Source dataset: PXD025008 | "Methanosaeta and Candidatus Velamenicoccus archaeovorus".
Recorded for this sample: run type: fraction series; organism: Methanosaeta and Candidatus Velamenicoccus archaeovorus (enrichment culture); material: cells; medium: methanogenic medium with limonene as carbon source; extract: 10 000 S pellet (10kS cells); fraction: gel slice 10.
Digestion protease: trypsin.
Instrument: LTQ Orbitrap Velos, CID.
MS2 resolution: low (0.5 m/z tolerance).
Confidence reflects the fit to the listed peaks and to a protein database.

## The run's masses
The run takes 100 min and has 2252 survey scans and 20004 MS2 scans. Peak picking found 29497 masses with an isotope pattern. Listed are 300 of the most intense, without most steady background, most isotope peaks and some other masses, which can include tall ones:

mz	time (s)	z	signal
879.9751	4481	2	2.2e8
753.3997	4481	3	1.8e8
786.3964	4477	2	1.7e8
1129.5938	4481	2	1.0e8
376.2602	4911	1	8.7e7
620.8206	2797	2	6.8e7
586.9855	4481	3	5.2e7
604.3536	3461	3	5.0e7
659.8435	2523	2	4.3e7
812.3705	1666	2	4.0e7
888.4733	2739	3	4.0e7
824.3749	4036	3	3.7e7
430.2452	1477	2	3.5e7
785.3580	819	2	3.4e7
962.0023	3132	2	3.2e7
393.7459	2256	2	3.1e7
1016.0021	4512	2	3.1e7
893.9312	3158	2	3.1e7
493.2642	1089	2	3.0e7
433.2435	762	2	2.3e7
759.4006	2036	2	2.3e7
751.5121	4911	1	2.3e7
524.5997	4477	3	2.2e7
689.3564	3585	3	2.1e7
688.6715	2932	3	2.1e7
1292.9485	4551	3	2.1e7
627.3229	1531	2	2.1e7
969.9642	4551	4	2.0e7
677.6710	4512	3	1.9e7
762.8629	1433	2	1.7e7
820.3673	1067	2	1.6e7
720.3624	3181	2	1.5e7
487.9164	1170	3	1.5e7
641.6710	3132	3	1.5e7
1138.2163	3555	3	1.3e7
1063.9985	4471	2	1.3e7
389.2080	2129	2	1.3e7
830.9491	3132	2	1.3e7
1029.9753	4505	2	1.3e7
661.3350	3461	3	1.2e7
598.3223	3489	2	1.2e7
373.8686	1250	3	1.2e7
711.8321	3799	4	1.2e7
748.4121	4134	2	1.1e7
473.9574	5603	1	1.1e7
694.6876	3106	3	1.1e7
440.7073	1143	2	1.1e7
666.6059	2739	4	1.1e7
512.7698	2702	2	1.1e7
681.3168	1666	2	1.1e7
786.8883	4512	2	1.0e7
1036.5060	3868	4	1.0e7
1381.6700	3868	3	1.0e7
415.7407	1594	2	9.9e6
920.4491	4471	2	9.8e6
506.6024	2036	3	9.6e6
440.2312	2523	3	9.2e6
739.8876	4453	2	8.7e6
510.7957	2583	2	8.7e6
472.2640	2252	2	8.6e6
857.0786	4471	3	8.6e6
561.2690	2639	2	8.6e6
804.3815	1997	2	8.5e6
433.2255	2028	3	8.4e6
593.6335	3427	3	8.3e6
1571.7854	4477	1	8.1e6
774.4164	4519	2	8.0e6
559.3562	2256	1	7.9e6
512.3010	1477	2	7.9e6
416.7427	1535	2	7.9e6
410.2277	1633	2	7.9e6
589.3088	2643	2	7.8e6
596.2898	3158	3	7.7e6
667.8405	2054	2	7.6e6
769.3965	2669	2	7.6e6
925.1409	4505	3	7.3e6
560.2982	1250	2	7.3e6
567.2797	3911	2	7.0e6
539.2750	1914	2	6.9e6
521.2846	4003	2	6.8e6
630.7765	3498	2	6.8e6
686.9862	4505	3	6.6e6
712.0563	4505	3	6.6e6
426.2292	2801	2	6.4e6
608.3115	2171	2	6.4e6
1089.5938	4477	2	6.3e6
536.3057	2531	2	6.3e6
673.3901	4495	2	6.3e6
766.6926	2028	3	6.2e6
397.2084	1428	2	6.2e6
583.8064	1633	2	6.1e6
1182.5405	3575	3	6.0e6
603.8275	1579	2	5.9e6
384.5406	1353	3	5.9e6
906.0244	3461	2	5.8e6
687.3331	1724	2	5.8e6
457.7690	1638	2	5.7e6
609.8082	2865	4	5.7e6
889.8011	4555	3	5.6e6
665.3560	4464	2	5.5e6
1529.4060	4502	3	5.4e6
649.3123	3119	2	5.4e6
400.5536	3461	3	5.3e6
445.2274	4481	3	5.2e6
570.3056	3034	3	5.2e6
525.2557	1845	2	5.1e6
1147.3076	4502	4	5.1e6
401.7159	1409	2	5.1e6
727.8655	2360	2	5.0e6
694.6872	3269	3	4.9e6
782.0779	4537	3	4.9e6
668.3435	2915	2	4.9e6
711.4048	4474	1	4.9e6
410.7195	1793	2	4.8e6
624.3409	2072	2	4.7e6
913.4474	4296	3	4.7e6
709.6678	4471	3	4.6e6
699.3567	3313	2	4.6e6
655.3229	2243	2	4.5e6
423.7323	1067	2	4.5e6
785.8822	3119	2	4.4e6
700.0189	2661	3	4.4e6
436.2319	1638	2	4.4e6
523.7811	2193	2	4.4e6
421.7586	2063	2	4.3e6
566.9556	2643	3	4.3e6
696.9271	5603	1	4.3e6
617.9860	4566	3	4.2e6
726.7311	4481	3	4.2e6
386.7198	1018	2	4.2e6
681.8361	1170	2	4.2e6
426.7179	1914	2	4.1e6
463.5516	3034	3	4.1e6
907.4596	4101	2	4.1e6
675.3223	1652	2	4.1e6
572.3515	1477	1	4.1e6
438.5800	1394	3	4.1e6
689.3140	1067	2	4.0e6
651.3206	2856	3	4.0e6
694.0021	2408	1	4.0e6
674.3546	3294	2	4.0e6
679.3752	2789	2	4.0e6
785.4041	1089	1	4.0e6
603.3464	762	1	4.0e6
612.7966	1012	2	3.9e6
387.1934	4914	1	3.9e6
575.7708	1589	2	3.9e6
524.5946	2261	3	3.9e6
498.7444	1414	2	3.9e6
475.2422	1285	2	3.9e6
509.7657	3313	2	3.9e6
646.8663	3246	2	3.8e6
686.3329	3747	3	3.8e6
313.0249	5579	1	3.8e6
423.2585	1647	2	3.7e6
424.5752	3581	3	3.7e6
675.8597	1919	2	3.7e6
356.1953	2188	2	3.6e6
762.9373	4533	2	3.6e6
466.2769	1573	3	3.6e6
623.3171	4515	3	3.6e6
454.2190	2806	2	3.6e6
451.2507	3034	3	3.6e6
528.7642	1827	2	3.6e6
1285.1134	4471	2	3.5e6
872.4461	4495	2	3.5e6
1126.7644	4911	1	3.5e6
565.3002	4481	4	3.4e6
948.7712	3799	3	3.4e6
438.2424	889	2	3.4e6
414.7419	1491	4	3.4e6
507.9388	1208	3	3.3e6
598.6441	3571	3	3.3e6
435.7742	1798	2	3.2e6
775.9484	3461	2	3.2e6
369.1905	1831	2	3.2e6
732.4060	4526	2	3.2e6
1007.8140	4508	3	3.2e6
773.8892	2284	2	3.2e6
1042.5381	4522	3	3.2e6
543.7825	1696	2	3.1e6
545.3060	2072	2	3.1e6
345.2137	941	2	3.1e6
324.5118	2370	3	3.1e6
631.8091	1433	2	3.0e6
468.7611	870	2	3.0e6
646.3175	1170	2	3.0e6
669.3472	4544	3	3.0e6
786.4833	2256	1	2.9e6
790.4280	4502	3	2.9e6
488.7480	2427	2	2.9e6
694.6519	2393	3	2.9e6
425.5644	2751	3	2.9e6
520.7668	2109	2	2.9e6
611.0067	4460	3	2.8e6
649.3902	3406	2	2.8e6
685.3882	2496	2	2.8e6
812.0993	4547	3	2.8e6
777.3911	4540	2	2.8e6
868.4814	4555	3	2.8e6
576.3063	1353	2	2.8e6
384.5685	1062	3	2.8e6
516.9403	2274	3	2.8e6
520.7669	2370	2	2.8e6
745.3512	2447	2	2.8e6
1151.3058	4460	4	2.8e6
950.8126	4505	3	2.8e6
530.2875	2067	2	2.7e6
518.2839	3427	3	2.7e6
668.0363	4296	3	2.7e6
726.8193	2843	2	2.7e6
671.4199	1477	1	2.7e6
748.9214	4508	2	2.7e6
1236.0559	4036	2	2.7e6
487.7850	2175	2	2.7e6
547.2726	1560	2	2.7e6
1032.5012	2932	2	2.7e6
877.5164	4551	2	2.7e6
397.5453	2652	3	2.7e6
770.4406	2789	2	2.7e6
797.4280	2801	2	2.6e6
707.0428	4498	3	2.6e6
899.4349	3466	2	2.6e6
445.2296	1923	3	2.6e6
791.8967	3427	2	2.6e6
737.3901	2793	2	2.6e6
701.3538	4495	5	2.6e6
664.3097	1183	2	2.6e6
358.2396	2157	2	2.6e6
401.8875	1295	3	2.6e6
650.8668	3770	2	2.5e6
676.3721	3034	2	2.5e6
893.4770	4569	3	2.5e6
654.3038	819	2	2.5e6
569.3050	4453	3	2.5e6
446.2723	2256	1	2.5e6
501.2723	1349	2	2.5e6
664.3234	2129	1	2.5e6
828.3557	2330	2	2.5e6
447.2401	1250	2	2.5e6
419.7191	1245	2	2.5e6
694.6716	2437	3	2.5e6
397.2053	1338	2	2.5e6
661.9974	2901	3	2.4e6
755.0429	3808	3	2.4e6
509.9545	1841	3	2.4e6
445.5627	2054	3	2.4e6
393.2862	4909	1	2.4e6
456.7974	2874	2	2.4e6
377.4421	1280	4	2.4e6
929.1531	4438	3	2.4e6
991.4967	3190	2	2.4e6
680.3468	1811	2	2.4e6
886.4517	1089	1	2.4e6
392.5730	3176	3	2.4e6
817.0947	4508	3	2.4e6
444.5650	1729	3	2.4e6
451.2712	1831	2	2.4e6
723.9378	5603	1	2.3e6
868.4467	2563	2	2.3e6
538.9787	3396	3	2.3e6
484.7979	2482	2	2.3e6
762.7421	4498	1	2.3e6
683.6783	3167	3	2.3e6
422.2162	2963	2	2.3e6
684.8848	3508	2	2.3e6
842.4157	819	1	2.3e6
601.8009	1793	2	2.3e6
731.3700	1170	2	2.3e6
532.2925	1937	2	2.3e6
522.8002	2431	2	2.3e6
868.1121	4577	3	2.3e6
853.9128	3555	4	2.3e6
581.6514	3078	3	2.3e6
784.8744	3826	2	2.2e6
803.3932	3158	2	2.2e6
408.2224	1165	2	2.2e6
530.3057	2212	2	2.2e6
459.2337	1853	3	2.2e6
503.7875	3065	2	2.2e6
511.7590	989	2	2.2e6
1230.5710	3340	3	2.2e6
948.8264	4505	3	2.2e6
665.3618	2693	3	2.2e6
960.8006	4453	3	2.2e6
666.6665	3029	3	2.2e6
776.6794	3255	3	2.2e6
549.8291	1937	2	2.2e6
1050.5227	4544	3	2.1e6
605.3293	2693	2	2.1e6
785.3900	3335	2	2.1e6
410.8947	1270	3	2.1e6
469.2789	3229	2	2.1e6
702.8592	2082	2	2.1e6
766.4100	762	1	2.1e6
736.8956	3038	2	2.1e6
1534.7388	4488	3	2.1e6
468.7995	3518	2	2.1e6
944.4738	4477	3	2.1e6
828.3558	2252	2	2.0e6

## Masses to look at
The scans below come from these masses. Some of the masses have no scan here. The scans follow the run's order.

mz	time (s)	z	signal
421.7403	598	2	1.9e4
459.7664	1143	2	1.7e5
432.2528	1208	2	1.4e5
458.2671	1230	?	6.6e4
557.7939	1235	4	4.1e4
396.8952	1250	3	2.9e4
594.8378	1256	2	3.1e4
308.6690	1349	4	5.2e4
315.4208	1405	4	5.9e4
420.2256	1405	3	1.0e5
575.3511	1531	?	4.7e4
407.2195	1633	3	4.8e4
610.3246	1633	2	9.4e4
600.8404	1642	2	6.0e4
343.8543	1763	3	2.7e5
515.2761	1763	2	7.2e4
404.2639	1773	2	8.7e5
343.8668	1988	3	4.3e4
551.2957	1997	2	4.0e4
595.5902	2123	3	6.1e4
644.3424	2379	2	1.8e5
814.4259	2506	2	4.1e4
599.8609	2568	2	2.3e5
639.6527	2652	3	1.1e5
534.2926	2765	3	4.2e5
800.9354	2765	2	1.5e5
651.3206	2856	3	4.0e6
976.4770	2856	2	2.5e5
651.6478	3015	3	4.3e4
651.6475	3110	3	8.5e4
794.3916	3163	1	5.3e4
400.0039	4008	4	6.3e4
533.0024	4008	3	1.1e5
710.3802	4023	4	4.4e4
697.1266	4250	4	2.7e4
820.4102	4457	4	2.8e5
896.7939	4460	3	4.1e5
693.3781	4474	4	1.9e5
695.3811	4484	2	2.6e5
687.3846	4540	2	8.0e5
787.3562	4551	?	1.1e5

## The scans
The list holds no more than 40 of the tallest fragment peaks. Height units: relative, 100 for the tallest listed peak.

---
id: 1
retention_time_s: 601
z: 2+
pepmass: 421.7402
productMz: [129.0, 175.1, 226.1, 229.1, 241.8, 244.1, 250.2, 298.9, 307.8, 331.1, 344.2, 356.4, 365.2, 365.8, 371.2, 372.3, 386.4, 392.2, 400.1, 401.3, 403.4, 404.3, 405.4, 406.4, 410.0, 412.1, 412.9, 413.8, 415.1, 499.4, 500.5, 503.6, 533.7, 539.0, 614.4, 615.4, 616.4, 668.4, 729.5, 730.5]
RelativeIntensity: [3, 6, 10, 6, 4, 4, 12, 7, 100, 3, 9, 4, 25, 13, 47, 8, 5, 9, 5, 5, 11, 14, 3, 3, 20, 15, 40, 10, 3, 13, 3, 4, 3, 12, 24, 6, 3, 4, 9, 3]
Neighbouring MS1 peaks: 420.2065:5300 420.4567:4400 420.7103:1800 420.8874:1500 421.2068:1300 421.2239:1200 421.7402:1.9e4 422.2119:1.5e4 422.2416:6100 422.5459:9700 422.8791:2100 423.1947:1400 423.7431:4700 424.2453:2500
Identified fragments:
y5++	307.8
y3	371.2
parent-H2O++	412.9
y6++	365.2
y5	614.4
y4	499.4
y4++	250.2
y6	729.5
b3	344.2
y3 13C	372.3
b2	229.1
y5 13C	615.4
y1	175.1
b6	668.4
y6 13C	730.5
y4 13C	500.5
Call: IDDKPVR [95%]

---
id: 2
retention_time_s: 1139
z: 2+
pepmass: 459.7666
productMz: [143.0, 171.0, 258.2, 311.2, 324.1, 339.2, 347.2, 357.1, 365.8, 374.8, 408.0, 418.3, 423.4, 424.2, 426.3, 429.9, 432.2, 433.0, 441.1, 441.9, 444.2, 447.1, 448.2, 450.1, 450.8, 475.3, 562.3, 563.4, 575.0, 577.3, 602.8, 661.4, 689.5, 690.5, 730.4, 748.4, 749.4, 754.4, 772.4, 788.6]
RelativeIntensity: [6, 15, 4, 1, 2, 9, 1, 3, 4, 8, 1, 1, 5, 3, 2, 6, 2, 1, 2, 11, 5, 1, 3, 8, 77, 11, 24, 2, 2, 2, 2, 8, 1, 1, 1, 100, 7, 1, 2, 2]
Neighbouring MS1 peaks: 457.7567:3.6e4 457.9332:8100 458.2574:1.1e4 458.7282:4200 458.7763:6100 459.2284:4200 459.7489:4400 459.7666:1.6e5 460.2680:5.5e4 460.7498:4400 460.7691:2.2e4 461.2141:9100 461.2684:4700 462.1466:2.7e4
Identified fragments:
y8	748.4
parent-H2O++	450.8
y6	562.3
b2	171.0
y5	475.3
b4-H2O	339.2
y7	661.4
y8++	374.8
y8 13C	749.4
a2	143.0
b5	444.2
y8-H2O++	365.8
b3	258.2
b4	357.1
b5-H2O	426.3
b9	772.4
y6 13C	563.4
y4	418.3
Call: AVSVSGGTIK [99%]

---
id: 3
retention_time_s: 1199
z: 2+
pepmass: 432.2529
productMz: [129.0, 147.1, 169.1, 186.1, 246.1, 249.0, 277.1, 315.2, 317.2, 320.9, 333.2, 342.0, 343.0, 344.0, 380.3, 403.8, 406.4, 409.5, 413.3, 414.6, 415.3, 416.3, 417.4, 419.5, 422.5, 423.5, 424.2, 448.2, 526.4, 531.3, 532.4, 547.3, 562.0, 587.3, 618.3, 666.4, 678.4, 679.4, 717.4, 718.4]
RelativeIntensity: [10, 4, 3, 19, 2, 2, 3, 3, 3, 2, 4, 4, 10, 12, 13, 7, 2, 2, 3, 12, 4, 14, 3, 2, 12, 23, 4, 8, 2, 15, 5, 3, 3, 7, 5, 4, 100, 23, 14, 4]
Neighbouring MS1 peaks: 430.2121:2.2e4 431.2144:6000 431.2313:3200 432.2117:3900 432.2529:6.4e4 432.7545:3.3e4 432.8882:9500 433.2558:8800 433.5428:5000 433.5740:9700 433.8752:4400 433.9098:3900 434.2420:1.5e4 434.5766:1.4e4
Identified fragments:
y6	678.4
y6 13C	679.4
parent-H2O++	423.5
b2	186.1
y5	531.3
b7	717.4
y4	416.3
y1-H2O	129.0
b4	448.2
y7++	403.8
y5 13C	532.4
b6	618.3
b3	333.2
y1	147.1
b7 13C	718.4
y3	317.2
b3-H2O	315.2
b2-NH3	169.1
y4 13C	417.4
b5	547.3
y2	246.1
Call: GKFDVAVK [99%]

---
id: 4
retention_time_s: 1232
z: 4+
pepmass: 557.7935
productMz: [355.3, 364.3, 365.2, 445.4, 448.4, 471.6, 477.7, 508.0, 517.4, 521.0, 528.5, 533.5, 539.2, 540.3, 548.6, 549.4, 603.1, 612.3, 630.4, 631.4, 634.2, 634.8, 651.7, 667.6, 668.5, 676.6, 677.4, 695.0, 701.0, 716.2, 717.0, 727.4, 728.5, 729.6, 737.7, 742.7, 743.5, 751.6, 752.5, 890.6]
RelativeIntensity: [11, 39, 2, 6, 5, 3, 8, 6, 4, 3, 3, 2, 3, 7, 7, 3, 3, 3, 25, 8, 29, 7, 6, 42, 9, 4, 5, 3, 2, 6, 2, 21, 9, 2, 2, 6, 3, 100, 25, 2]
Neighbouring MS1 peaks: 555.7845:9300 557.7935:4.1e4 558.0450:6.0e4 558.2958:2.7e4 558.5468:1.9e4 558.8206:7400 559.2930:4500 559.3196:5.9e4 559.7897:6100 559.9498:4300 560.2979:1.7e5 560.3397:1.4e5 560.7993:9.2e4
Identified fragments:
b14++	751.6
b12++	667.6
y6++	364.3
y17+++	634.2
y5	630.4
y6	727.4
y6 13C	728.5
b13+++	477.7
y5 13C	631.4
Call: AEKPLETQAHVEPAPPEKEK [99%]

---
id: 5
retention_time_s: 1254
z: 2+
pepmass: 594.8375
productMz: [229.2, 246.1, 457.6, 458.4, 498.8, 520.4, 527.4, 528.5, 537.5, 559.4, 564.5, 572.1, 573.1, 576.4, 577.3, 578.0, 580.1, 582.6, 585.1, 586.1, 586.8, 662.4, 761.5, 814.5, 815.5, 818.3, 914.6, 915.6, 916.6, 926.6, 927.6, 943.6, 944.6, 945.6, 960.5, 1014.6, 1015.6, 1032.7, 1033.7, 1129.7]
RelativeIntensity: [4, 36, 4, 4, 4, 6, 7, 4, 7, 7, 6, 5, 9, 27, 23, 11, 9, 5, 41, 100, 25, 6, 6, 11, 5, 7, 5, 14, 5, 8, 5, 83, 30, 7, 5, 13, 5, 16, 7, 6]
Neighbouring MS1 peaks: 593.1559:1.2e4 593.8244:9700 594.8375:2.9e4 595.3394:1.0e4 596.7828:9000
Identified fragments:
parent-H2O++	586.1
b9	943.6
y2	246.1
b9 13C	944.6
y10	1032.7
a9	915.6
b10	1014.6
b8	814.5
b9-NH3	926.6
y10 13C	1033.7
b5	527.4
y7	761.5
y6	662.4
b8 13C	815.5
y2-NH3	229.2
Call: RSALVSTVEAR [99%]

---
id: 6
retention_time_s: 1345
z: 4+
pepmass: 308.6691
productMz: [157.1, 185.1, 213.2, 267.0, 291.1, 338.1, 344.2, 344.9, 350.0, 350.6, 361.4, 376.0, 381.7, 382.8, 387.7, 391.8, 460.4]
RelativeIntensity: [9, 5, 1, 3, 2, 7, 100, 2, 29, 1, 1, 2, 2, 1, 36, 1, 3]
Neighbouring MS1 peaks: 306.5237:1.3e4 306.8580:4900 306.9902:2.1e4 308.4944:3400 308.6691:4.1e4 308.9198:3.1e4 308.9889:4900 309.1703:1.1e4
Identified fragments:
y9+++	387.7
y8+++	350.0
a2 or y1-H2O	157.1
b2	185.1
y7++	460.4
Call: ALQHEIDHLR [99%]

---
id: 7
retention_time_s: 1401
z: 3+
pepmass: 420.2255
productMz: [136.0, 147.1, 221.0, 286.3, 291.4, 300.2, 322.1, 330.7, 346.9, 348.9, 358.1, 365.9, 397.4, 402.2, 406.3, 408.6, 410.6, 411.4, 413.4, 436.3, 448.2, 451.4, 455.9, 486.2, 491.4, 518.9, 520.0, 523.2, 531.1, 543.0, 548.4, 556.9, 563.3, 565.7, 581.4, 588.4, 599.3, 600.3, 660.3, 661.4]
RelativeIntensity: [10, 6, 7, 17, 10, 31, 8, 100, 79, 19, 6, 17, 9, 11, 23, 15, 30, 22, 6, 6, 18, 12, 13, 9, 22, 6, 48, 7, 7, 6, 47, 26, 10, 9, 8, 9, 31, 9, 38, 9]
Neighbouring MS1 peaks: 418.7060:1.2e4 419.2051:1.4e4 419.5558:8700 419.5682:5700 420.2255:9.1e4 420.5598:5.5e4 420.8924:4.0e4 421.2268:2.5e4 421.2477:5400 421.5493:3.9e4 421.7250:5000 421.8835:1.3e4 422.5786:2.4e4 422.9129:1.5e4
Identified fragments:
y6++	330.7
y9+++	346.9
y9++	520.0
y10++	548.4
y6	660.3
b5	599.3
b5++	300.2
b10++	556.9
b7++	406.3
b9++	491.4
b6++	348.9
y4	448.2
b8++	455.9
y8++	451.4
immonium Y	136.0
y5	563.3
b4	486.2
y6 13C	661.4
b7-H2O++	397.4
b5 13C	600.3
b5-H2O	581.4
b2	221.0
b3	358.1
y1	147.1
Call: YGHKIPDVAMK [99%]

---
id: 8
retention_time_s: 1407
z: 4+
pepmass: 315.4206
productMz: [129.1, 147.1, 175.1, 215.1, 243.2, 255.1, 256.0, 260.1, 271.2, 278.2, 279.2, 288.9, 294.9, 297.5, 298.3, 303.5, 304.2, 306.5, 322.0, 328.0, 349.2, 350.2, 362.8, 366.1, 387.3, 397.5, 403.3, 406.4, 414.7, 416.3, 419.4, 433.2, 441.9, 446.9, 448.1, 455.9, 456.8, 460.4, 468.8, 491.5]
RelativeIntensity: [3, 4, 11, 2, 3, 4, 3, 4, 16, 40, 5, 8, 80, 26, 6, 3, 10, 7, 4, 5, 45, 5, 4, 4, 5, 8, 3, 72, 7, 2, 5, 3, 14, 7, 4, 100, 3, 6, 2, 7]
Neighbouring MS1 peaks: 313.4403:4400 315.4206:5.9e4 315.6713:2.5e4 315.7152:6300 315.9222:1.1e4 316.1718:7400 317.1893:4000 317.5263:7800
Same neutral mass as scan 7, at another charge and at about the same time. The peaks in common include scan 7's b7++, b8++ and y1.
Identified fragments:
b8++	455.9
b7++	406.4
y3	349.2
y2	278.2
b7+++	271.2
y3++	175.1
b8+++	304.2
y3 13C	350.2
y1	147.1
Call: YGHKIPDVAMK [99%]

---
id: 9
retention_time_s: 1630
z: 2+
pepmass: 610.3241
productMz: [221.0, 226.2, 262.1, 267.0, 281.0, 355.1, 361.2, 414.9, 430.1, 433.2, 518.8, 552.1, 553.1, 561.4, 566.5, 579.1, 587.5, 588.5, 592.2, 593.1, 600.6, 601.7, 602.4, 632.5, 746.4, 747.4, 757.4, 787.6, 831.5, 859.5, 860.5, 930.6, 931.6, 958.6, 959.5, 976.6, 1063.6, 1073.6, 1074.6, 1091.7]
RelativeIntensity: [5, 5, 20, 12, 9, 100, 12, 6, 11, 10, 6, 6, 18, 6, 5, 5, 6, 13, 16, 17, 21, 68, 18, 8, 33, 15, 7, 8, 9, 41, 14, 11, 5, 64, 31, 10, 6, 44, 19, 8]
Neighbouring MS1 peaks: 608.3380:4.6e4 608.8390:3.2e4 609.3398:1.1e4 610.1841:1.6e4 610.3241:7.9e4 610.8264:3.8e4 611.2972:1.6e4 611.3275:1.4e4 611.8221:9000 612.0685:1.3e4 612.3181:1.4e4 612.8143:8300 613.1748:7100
Identified fragments:
parent-H2O++	601.7
b9	958.6
b10	1073.6
b8	859.5
b7	746.4
b9 13C	959.5
y2	262.1
b10 13C	1074.6
b7 13C	747.4
b8 13C	860.5
y5	588.5
y3	361.2
a9	930.6
b3	433.2
a8	831.5
y8	787.6
b6	632.5
b5	561.4
y10	1063.6
Call: RFEAGANLVDK [99%]

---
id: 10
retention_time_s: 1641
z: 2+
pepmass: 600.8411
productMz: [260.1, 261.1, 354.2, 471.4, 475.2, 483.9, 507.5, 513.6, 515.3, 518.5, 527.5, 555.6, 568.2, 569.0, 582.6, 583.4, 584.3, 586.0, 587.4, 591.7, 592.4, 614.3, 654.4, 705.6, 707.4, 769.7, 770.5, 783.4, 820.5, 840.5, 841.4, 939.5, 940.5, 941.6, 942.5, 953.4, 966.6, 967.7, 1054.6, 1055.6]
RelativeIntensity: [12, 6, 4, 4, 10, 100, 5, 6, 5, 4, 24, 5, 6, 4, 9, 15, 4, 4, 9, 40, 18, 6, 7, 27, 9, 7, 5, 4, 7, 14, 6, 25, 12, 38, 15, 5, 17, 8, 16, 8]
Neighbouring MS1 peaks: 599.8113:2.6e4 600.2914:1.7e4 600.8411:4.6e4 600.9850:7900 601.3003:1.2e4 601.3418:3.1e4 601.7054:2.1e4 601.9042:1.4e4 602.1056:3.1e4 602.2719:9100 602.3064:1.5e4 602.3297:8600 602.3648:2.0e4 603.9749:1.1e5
Identified fragments:
y8++	483.9
parent-H2O++	591.7
b8	941.6
y9++	527.5
y8	966.6
b9	1054.6
b8 13C	942.5
y2	260.1
b5	587.4
b9 13C	1055.6
y8 13C	967.7
y5	614.3
Call: FSPVRPQELK [80%]

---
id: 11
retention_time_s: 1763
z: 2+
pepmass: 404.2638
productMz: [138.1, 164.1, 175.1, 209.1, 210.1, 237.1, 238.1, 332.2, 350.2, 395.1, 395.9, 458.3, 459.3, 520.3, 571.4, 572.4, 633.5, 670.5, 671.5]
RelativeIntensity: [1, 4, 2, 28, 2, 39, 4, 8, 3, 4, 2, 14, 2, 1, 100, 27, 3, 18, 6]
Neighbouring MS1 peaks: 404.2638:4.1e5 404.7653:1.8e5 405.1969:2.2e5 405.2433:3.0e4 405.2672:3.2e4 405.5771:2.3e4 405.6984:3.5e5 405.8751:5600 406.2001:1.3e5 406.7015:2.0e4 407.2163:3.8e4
Identified fragments:
y5	571.4
b2	237.1
a2	209.1
y5 13C	572.4
y6	670.5
y4	458.3
b3-H2O	332.2
y6 13C	671.5
b6	633.5
b3	350.2
y4 13C	459.3
y1	175.1
b5	520.3
Call: HVLGLIR [90%]

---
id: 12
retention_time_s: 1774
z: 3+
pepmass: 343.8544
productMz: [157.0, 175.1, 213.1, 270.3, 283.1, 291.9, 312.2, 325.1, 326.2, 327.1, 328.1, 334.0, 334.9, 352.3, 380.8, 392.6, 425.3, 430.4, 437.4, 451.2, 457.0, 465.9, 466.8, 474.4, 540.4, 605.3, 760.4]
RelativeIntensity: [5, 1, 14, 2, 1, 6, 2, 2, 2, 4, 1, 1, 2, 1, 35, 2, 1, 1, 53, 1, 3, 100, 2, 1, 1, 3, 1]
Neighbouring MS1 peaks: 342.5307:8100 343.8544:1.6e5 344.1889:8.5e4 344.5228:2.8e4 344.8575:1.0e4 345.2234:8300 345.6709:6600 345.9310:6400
Identified fragments:
y8++	465.9
y7++	437.4
y6++	380.8
y3++	213.1
y7+++	291.9
b6	605.3
y2	312.2
b3	270.3
y4	540.4
y6	760.4
Call: VGIGYDIHR [99%]

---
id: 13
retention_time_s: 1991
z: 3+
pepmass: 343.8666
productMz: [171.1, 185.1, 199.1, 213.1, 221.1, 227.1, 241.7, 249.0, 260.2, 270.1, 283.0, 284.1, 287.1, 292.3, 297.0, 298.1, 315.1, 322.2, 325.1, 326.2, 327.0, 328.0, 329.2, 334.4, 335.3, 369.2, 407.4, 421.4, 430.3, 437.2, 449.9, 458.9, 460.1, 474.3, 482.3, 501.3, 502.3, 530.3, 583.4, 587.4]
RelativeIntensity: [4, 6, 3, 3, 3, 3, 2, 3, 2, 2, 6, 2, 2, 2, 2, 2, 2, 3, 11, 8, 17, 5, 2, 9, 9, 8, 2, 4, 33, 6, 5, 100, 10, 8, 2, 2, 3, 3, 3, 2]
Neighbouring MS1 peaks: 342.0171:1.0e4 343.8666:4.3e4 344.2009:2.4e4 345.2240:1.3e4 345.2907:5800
Identified fragments:
y8++	458.9
y7++	430.3
b3	334.4
y3	369.2
b2	171.1
y5	583.4
y4	482.3
y4++	241.7
Call: IGYLTLGHR [99%]

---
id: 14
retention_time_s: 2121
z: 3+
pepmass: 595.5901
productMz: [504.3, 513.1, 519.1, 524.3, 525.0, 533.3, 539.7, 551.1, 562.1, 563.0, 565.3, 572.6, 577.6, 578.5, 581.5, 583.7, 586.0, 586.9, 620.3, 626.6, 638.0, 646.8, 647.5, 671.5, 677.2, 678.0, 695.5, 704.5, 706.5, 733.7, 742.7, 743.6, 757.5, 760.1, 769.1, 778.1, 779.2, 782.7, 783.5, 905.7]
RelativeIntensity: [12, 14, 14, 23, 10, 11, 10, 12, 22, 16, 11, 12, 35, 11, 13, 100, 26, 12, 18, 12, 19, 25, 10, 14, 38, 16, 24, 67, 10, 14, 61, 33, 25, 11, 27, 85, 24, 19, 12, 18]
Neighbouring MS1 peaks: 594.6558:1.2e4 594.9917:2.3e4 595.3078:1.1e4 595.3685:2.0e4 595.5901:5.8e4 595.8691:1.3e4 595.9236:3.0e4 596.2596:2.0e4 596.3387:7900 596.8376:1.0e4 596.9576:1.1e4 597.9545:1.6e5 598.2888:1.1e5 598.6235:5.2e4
Identified fragments:
b11++	583.7
y14++ or y7	778.1
y13++	704.5
y12++	646.8
y5	620.3
b9++	504.3
y4	533.3
y10++	539.7
Call: N(+0.98)DFDLTKGDGTSNEDR [60%]

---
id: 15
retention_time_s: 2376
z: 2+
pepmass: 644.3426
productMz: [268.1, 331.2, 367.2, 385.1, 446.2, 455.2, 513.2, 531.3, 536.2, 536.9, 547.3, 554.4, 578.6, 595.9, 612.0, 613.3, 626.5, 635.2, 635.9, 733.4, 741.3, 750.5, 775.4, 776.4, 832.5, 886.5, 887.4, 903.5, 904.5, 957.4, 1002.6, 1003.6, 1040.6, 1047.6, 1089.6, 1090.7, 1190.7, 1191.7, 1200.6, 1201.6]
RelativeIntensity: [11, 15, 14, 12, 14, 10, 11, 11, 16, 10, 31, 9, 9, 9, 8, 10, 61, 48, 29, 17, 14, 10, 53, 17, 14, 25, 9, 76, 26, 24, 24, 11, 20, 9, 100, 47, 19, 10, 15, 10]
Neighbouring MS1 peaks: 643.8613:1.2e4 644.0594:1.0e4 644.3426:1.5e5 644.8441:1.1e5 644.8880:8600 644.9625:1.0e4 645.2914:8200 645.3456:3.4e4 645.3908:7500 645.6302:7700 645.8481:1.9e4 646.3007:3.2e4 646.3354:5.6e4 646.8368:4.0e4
Identified fragments:
y10	1089.6
y8	903.5
y7	775.4
parent-H2O++	635.2
y10 13C	1090.7
y5	547.3
y8 13C	904.5
y8-NH3	886.5
b9	957.4
y9	1002.6
y11	1190.7
y7 13C	776.4
y3	331.2
b4-H2O	367.2
y4	446.2
b7	741.3
b4	385.1
b5	513.2
b3-H2O	268.1
y9 13C	1003.6
y11 13C	1191.7
y11++	595.9
y8-NH3 13C	887.4
Call: PTSVQEVTDLAK [99%]

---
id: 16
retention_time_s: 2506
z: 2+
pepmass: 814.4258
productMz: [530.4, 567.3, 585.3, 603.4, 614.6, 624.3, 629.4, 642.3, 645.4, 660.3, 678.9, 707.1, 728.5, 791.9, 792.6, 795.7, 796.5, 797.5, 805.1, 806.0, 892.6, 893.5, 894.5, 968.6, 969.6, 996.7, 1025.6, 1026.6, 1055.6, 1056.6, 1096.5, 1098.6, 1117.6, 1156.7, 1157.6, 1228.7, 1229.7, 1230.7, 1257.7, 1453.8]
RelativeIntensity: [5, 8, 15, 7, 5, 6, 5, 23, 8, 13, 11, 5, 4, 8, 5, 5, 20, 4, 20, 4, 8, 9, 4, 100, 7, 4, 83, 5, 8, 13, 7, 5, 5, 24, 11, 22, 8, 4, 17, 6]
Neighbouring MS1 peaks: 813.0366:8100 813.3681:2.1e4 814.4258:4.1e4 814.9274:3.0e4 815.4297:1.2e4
Identified fragments:
y9	968.6
y10	1025.6
y11	1156.7
b7-H2O	642.3
y12	1257.7
b6-H2O	585.3
b7	660.3
y13++	678.9
y11 13C	1157.6
b6	603.4
y9 13C	969.6
b15	1453.8
y10 13C	1026.6
y14++	728.5
Call: ATVVTMGPPQAESALR [90%]

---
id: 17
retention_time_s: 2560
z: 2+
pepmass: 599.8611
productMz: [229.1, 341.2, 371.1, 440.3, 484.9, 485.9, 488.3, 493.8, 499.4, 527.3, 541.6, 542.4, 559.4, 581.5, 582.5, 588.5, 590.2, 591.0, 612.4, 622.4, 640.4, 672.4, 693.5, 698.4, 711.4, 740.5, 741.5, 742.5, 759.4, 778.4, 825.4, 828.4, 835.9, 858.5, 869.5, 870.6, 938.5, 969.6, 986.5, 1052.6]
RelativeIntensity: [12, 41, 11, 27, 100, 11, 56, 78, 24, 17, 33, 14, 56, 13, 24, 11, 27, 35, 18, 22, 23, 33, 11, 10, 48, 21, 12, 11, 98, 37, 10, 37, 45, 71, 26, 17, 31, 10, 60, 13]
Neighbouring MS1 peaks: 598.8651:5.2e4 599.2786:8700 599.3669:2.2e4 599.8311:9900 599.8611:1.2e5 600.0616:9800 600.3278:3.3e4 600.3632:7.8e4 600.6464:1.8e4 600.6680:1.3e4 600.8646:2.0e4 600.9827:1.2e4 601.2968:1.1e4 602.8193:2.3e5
Identified fragments:
y7	759.4
y9++	493.8
y8	858.5
y9	986.5
y5	559.4
y4	488.3
b7	711.4
b3	341.2
parent-H2O++	591.0
y6	672.4
b9	938.5
b4	440.3
a5	499.4
b6	640.4
b6-H2O	622.4
a6	612.4
b5	527.3
b10	1052.6
b7-H2O	693.5
y9-NH3	969.6
b8	825.4
Call: VIQVSLANINK [99%]

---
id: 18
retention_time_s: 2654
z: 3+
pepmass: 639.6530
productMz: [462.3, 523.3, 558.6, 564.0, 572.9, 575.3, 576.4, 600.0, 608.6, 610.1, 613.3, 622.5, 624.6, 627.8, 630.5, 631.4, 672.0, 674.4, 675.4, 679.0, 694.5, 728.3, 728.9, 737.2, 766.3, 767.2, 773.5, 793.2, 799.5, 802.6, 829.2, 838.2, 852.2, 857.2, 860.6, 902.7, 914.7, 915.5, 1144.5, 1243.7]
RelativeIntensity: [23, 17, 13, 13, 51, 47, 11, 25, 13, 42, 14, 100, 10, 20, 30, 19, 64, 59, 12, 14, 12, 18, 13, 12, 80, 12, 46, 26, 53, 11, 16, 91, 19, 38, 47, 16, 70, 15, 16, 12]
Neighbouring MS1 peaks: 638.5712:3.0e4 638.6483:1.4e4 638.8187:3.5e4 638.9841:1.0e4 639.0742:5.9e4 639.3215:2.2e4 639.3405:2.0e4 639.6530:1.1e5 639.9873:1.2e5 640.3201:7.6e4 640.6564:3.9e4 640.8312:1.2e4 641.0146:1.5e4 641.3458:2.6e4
Identified fragments:
b11++	622.5
y15++	838.2
b16++	914.7
b12++	672.0
y6	674.4
b10++	572.9
y5	575.3
y7	773.5
b16+++	610.1
b15++	857.2
b14++	793.2
y4	462.3
y11-H2O++	627.8
b13++	728.3
b9++	523.3
y16++	902.7
b10	1144.5
y15-H2O++	829.2
b11-H2O++	613.3
b10-H2O++	564.0
y6 13C	675.4
b11	1243.7
y5 13C	576.4
Call: LEESEGRDEVVVLEKDA [99%]

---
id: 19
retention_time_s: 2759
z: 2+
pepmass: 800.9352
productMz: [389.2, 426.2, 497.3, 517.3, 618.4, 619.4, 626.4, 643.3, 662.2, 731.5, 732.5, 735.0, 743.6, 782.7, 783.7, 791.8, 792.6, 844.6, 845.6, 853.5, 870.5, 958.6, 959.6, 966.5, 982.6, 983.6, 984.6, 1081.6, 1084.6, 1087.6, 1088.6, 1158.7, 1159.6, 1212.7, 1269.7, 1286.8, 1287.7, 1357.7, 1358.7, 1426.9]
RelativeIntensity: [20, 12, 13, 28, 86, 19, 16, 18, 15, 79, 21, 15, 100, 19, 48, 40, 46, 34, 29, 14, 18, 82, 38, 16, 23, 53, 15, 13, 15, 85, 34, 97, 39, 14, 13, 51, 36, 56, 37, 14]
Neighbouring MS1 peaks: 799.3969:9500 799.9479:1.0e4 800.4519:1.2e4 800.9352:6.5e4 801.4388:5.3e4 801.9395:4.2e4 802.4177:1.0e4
Identified fragments:
y13++	743.6
y10	1158.7
y5	618.4
y9	1087.6
y8	958.6
y6	731.5
y12	1357.7
b9	983.6
y11	1286.8
parent-H2O++	791.8
y10 13C	1159.6
y8 13C	959.6
y12 13C	1358.7
y11 13C	1287.7
y7	844.6
y9 13C	1088.6
y4	517.3
y6 13C	732.5
y3	389.2
y5 13C	619.4
b8	870.5
b6	643.3
b6-NH3	626.4
b9-NH3	966.5
b10	1084.6
b9 13C	984.6
b8-NH3	853.5
b11	1212.7
b13	1426.9
y11-NH3	1269.7
b5-NH3	497.3
b4-NH3	426.2
Call: DKAQAENLLTQTLR [99%]

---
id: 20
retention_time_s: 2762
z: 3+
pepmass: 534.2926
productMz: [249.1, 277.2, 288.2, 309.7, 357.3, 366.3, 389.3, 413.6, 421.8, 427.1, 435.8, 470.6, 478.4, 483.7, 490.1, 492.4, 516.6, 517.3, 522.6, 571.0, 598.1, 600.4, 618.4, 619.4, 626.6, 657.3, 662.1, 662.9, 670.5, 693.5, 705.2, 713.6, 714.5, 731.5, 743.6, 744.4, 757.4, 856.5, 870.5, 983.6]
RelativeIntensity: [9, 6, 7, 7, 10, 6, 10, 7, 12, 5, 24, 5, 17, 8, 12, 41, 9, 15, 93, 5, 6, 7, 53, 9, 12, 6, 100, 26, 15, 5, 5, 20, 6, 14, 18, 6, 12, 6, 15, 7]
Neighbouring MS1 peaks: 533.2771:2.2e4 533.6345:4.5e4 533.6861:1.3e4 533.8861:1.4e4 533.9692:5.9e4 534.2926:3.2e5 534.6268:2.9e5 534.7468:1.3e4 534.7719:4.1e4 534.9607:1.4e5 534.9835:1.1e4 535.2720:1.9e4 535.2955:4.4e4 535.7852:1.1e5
The same neutral mass as scan 19, in a different charge state and at about the same time. The peaks in common include that scan's b8, b9, y3, y4, y5, y6 and y13++.
Identified fragments:
y5	618.4
b9++	492.4
b8++	435.8
y13++	743.6
y4	517.3
y12-H2O++	670.5
b8	870.5
y6	731.5
b7	757.4
y3	389.3
y5 13C	619.4
y5++	309.7
y5-H2O	600.4
y2	288.2
b9	983.6
y6++	366.3
b12++	657.3
y10-H2O++	571.0
Call: DKAQAENLLTQTLR [99%]

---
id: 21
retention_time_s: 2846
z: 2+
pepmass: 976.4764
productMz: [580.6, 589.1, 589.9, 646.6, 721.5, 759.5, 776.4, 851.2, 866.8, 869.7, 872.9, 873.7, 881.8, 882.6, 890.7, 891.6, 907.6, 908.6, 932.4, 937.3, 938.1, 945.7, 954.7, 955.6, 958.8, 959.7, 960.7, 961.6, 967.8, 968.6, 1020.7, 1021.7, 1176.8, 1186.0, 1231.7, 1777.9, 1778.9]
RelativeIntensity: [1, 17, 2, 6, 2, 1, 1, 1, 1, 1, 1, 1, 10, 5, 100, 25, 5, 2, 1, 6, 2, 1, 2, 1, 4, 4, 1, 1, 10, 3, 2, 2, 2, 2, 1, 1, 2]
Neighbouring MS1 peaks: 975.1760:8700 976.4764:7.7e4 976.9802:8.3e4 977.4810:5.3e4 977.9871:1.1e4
Identified fragments:
y16++	890.7
y10++	589.1
y16-H2O++	881.8
parent-H2O++	967.8
y11++	646.6
y8	907.6
y8 13C	908.6
y9	1020.7
y6	721.5
y9 13C	1021.7
b17	1777.9
b12	1231.7
Call: GDGTSNEDRISVFNSVVR [90%]

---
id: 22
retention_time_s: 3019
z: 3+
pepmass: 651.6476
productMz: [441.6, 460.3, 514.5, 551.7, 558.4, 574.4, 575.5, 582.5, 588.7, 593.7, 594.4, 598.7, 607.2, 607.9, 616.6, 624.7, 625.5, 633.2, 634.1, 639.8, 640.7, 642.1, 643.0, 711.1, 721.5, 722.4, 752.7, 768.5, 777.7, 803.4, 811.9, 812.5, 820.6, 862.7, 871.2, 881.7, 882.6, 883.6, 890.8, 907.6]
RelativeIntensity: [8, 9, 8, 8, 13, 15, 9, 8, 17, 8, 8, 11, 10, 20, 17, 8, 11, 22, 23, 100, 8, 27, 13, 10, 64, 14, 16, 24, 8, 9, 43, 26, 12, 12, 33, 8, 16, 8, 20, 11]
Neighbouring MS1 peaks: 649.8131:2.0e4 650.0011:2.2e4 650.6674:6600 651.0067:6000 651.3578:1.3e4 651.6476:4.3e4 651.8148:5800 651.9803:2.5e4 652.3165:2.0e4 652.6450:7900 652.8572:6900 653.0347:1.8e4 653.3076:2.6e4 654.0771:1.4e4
Identified fragments:
y6	721.5
y14++	811.9
y13++	768.5
y5	574.4
y6 13C	722.4
y15++	862.7
y7	820.6
y8	907.6
y12++	711.1
y4	460.3
Call: GDGTSN(+0.98)EDRISVFNSVVR [90%]

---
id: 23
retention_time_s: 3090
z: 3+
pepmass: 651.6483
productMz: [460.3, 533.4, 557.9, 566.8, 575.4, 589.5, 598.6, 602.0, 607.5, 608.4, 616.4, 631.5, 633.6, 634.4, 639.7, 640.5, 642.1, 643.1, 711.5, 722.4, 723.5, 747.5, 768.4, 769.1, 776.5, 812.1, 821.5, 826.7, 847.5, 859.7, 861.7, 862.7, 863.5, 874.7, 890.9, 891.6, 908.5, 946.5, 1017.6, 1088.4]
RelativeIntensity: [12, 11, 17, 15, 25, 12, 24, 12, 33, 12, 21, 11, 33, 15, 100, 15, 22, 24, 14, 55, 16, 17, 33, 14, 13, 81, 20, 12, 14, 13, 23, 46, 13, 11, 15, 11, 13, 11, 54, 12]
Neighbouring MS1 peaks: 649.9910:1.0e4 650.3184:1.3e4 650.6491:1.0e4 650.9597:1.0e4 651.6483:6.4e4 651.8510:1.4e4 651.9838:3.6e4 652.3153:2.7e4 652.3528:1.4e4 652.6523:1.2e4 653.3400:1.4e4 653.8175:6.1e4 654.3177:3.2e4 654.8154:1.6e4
Same precursor as scan 22. A modification may sit on another residue here, which would move the fragments between the two sites. Recurring here: scan 22's y4, y12++, y13++, y14++ and y15++.
Identified fragments:
y14++	812.1
y6	722.4
y15++	862.7
b12-H2O++	607.5
y13++	768.4
y5	575.4
b12++	616.4
y7	821.5
b11-H2O++	557.9
b14++	747.5
y6 13C	723.5
b11++	566.8
y16++	890.9
y12++	711.5
y8	908.5
b8	776.5
y10++	589.5
y4	460.3
Call: GDGTSNEDRISVFN(+0.98)SVVR [99%]

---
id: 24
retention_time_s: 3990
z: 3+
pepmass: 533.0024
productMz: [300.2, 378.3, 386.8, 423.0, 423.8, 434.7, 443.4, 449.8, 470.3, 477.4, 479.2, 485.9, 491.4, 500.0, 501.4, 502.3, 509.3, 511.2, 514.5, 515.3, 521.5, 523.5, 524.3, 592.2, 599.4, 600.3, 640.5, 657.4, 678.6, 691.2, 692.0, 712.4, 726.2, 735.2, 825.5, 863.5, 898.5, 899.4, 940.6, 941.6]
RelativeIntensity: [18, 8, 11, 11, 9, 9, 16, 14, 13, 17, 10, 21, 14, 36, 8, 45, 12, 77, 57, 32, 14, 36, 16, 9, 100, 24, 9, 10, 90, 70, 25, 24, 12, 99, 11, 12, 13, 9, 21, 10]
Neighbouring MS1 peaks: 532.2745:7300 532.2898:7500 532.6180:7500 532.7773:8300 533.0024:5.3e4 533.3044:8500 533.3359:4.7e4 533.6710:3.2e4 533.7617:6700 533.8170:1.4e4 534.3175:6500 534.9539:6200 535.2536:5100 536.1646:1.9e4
Identified fragments:
y5	599.4
y13++	735.2
y12++	678.6
b5-H2O	511.2
y4	502.3
b9++	500.0
y6	712.4
y5 13C	600.3
y8	940.6
y5++	300.2
b8++	443.4
b13++ or y13-H2O++	726.2
y7	825.5
b7++	386.8
y8 13C	941.6
b6	657.4
Call: KISSIKDLLPLLEK [99%]

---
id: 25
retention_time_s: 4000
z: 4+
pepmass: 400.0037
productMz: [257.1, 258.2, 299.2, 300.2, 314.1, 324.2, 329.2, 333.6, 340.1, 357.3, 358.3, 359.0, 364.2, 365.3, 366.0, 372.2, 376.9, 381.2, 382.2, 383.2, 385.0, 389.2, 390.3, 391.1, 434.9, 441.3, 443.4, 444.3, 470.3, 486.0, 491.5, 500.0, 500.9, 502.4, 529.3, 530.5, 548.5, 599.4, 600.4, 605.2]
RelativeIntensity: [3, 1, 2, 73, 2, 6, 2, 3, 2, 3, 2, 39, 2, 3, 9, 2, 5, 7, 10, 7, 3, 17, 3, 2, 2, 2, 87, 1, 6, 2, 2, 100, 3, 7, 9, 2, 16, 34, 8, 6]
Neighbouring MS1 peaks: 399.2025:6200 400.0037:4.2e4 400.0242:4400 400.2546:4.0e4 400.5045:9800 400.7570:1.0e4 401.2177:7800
The same neutral mass as scan 24, at another charge and at about the same time. Recurring here: scan 24's b8++, b9++, y4, y5 and y5++.
Identified fragments:
b9++	500.0
b8++	443.4
y5++	300.2
y5	599.4
y3	389.2
b10++	548.5
b5	529.3
b10+++	366.0
y5 13C	600.4
y4	502.4
y3 13C	390.3
b5 13C	530.5
Call: KISSIKDLLPLLEK [99%]

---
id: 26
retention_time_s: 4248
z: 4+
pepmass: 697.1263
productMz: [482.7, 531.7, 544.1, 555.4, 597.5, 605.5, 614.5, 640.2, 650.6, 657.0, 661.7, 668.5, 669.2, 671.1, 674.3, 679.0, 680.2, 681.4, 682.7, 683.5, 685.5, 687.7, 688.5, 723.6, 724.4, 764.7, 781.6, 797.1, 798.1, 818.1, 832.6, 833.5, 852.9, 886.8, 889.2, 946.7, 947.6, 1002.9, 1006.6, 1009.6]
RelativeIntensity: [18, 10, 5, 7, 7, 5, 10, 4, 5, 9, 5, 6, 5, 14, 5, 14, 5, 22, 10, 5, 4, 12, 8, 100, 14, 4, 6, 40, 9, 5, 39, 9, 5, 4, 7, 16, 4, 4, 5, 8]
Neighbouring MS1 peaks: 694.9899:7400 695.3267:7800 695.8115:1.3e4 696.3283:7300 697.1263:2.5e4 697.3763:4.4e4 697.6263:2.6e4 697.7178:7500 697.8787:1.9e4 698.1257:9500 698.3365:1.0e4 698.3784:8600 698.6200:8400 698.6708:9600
Identified fragments:
y14++	723.6
y15++	797.1
y16++	832.6
y14+++	482.7
y18++	946.7
b12++	671.1
y15+++	531.7
b9	1009.6
b5	555.4
b11++	597.5
y17++	889.2
b6	668.5
b7	781.6
Call: KTPDLIILDIAM(+15.99)PGM(+15.99)DGSEVAGILRK [90%]

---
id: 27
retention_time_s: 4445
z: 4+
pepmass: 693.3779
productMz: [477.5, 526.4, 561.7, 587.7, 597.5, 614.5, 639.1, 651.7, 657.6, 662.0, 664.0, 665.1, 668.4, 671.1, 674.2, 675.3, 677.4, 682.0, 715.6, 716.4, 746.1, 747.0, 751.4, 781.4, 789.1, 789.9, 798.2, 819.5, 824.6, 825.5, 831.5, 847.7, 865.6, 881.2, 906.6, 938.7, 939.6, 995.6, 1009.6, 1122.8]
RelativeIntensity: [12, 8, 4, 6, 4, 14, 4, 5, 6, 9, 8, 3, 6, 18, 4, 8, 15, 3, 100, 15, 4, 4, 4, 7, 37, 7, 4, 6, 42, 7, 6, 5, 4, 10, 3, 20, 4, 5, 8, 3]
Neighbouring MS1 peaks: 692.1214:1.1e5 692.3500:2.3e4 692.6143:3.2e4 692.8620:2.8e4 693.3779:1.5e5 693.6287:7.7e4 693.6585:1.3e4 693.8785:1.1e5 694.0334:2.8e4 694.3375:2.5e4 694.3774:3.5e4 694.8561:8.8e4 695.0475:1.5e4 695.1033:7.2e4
Identified fragments:
y14++	715.6
y16++	824.6
y15++	789.1
y18++	938.7
b12++	671.1
y14+++	477.5
y17++	881.2
b12-H2O++	662.0
b9	1009.6
y19+++	664.0
b7	781.4
y6	657.6
b6	668.4
b11++	597.5
b10	1122.8
Call: KTPDLIILDIAM(+15.99)PGMDGSEVAGILRK via the M+1 peak [90%]

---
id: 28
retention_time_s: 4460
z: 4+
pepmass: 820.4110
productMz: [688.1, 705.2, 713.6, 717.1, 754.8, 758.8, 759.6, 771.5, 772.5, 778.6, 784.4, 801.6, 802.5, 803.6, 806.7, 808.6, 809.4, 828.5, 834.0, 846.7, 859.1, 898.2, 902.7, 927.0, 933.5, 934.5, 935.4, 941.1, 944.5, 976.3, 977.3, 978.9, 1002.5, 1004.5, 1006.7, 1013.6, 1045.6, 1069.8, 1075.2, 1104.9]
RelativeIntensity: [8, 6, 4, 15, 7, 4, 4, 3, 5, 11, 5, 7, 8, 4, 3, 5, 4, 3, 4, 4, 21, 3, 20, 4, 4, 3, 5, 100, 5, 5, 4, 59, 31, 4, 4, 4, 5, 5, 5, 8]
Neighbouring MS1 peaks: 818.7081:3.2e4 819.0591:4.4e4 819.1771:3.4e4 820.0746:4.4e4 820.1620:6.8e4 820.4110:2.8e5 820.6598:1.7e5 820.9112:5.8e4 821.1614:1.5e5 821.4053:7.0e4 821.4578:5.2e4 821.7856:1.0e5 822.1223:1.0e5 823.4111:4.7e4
Identified fragments:
y28+++	941.1
y29+++	978.9
y30+++	1002.5
y26+++	859.1
y27+++	902.7
y22+++	717.1
y24+++	778.6
y9	933.5
y10	1004.5
Call: GSEALDMLQAISSGHDGALAVLHASSPSDVVSR via the M+1 peak [98%]

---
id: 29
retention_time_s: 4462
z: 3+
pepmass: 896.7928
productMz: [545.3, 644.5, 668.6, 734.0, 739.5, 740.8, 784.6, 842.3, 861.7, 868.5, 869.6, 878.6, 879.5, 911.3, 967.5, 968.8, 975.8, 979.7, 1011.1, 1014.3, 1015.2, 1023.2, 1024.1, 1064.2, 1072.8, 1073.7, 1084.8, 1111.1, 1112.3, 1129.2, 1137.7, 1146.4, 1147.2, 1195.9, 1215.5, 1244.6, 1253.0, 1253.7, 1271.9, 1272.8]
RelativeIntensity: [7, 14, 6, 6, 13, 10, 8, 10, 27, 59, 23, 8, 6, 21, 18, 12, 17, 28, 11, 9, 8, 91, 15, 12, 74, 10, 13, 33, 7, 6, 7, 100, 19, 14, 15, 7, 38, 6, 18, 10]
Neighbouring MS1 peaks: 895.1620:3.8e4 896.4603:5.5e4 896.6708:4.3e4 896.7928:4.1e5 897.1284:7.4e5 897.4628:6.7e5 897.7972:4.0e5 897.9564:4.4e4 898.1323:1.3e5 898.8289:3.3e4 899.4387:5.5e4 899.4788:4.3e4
Identified fragments:
y19++	1146.4
y17++	1023.2
y18++	1072.8
y7	868.5
y21++	1253.0
y16++	979.7
b15++	861.7
y7 13C	869.6
b16++	911.3
y8	967.5
b22++	1271.9
b17++	975.8
b21++	1215.5
b6	644.5
y20++	1195.9
b19++	1084.8
y6	739.5
b18++	1011.1
y17-H2O++	1014.3
y13++	784.6
b8	878.6
b5	545.3
y5	668.6
Call: AINVFVSFDQTDQKQVEAFNFLK [99%]

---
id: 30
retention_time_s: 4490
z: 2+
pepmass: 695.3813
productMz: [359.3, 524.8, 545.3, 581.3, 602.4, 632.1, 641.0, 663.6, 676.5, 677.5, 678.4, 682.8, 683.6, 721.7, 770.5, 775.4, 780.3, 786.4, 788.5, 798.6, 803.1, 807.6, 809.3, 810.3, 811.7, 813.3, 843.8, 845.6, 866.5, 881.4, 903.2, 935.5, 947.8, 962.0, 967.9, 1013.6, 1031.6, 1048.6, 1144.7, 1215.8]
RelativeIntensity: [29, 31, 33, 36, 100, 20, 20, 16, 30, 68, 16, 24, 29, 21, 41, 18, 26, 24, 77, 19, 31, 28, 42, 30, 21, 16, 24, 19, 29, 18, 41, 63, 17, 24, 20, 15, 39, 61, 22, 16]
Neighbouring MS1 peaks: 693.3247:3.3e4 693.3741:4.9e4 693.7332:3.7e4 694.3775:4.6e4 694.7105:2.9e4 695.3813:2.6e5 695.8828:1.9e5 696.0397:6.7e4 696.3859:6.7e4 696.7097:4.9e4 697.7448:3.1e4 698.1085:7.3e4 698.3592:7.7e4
Identified fragments:
y5 or b5	602.4
y7	788.5
y8	935.5
y9	1048.6
b7-H2O or y7-H2O	770.5
b9	1031.6
y10++	581.3
y4	545.3
y9++	524.8
y3	359.3
b10	1144.7
b8	845.6
b11	1215.8
b9-H2O	1013.6
Call: DLILM(+15.99)SVGWLAR [99%]

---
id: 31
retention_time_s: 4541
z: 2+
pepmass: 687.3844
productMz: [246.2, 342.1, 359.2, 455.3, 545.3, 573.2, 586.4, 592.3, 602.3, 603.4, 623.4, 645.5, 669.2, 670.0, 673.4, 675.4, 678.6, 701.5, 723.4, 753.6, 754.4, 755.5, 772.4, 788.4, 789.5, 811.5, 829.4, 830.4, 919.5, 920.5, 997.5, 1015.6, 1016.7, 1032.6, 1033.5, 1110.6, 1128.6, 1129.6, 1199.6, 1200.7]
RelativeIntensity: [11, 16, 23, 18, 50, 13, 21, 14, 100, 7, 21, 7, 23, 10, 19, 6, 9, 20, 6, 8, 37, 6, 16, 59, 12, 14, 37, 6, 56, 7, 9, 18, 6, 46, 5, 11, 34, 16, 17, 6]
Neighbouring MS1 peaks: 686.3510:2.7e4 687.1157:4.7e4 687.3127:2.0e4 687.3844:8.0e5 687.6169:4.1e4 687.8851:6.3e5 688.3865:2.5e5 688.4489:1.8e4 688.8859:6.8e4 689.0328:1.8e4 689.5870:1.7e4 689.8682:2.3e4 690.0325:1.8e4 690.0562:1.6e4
Compared with scan 30, the neutral mass is about 15.99 Da lighter. Recurring here: that scan's y3, y4 and y7. Moved by the same mass: that scan's b8 to 829.4, b9 to 1015.6, b10 to 1128.6, b11 to 1199.6, y8 to 919.5.
Identified fragments:
y5	602.3
y7	788.4
y8	919.5
y4	545.3
y9	1032.6
b7-H2O	754.4
b8	829.4
b10	1128.6
y3	359.2
b5	586.4
y6	701.5
b6	673.4
b9	1015.6
b4	455.3
b11	1199.6
b7	772.4
b3	342.1
b10 13C	1129.6
b8-H2O	811.5
y10++	573.2
y7 13C	789.5
y2	246.2
b10-H2O	1110.6
b9-H2O	997.5
parent-H2O++	678.6
y5 13C	603.4
a6	645.5
y8 13C	920.5
b8 13C	830.4
b11 13C	1200.7
b7-H2O 13C	755.5
b9 13C	1016.7
y9 13C	1033.5
Call: DLILMSVGWLAR [99%]

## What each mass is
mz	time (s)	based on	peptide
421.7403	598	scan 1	IDDKPVR
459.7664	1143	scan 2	AVSVSGGTIK
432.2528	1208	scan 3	GKFDVAVK
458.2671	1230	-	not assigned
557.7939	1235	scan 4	AEKPLETQAHVEPAPPEKEK
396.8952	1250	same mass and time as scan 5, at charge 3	RSALVSTVEAR
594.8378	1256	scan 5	RSALVSTVEAR
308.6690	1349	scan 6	ALQHEIDHLR
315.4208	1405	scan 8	YGHKIPDVAMK
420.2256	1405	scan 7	YGHKIPDVAMK
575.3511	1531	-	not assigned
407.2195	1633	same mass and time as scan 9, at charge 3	RFEAGANLVDK
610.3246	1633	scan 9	RFEAGANLVDK
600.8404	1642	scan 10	FSPVRPQELK (uncertain)
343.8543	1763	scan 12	VGIGYDIHR
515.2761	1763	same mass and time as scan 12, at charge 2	VGIGYDIHR
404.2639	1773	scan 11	HVLGLIR
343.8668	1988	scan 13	IGYLTLGHR
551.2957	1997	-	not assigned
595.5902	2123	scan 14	N(+0.98)DFDLTKGDGTSNEDR (uncertain)
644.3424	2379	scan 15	PTSVQEVTDLAK
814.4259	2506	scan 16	ATVVTMGPPQAESALR
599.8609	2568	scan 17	VIQVSLANINK
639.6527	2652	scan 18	LEESEGRDEVVVLEKDA
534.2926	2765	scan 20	DKAQAENLLTQTLR
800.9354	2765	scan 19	DKAQAENLLTQTLR
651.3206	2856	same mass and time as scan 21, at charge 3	GDGTSNEDRISVFNSVVR
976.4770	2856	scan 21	GDGTSNEDRISVFNSVVR
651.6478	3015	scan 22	GDGTSN(+0.98)EDRISVFNSVVR
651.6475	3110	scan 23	GDGTSNEDRISVFN(+0.98)SVVR
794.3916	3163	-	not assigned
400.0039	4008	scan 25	KISSIKDLLPLLEK
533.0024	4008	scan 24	KISSIKDLLPLLEK
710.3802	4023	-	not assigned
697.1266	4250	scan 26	KTPDLIILDIAM(+15.99)PGM(+15.99)DGSEVAGILRK
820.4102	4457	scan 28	GSEALDMLQAISSGHDGALAVLHASSPSDVVSR via the M+1 peak
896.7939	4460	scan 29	AINVFVSFDQTDQKQVEAFNFLK
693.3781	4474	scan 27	KTPDLIILDIAM(+15.99)PGMDGSEVAGILRK via the M+1 peak
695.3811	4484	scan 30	DLILM(+15.99)SVGWLAR
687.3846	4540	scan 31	DLILMSVGWLAR
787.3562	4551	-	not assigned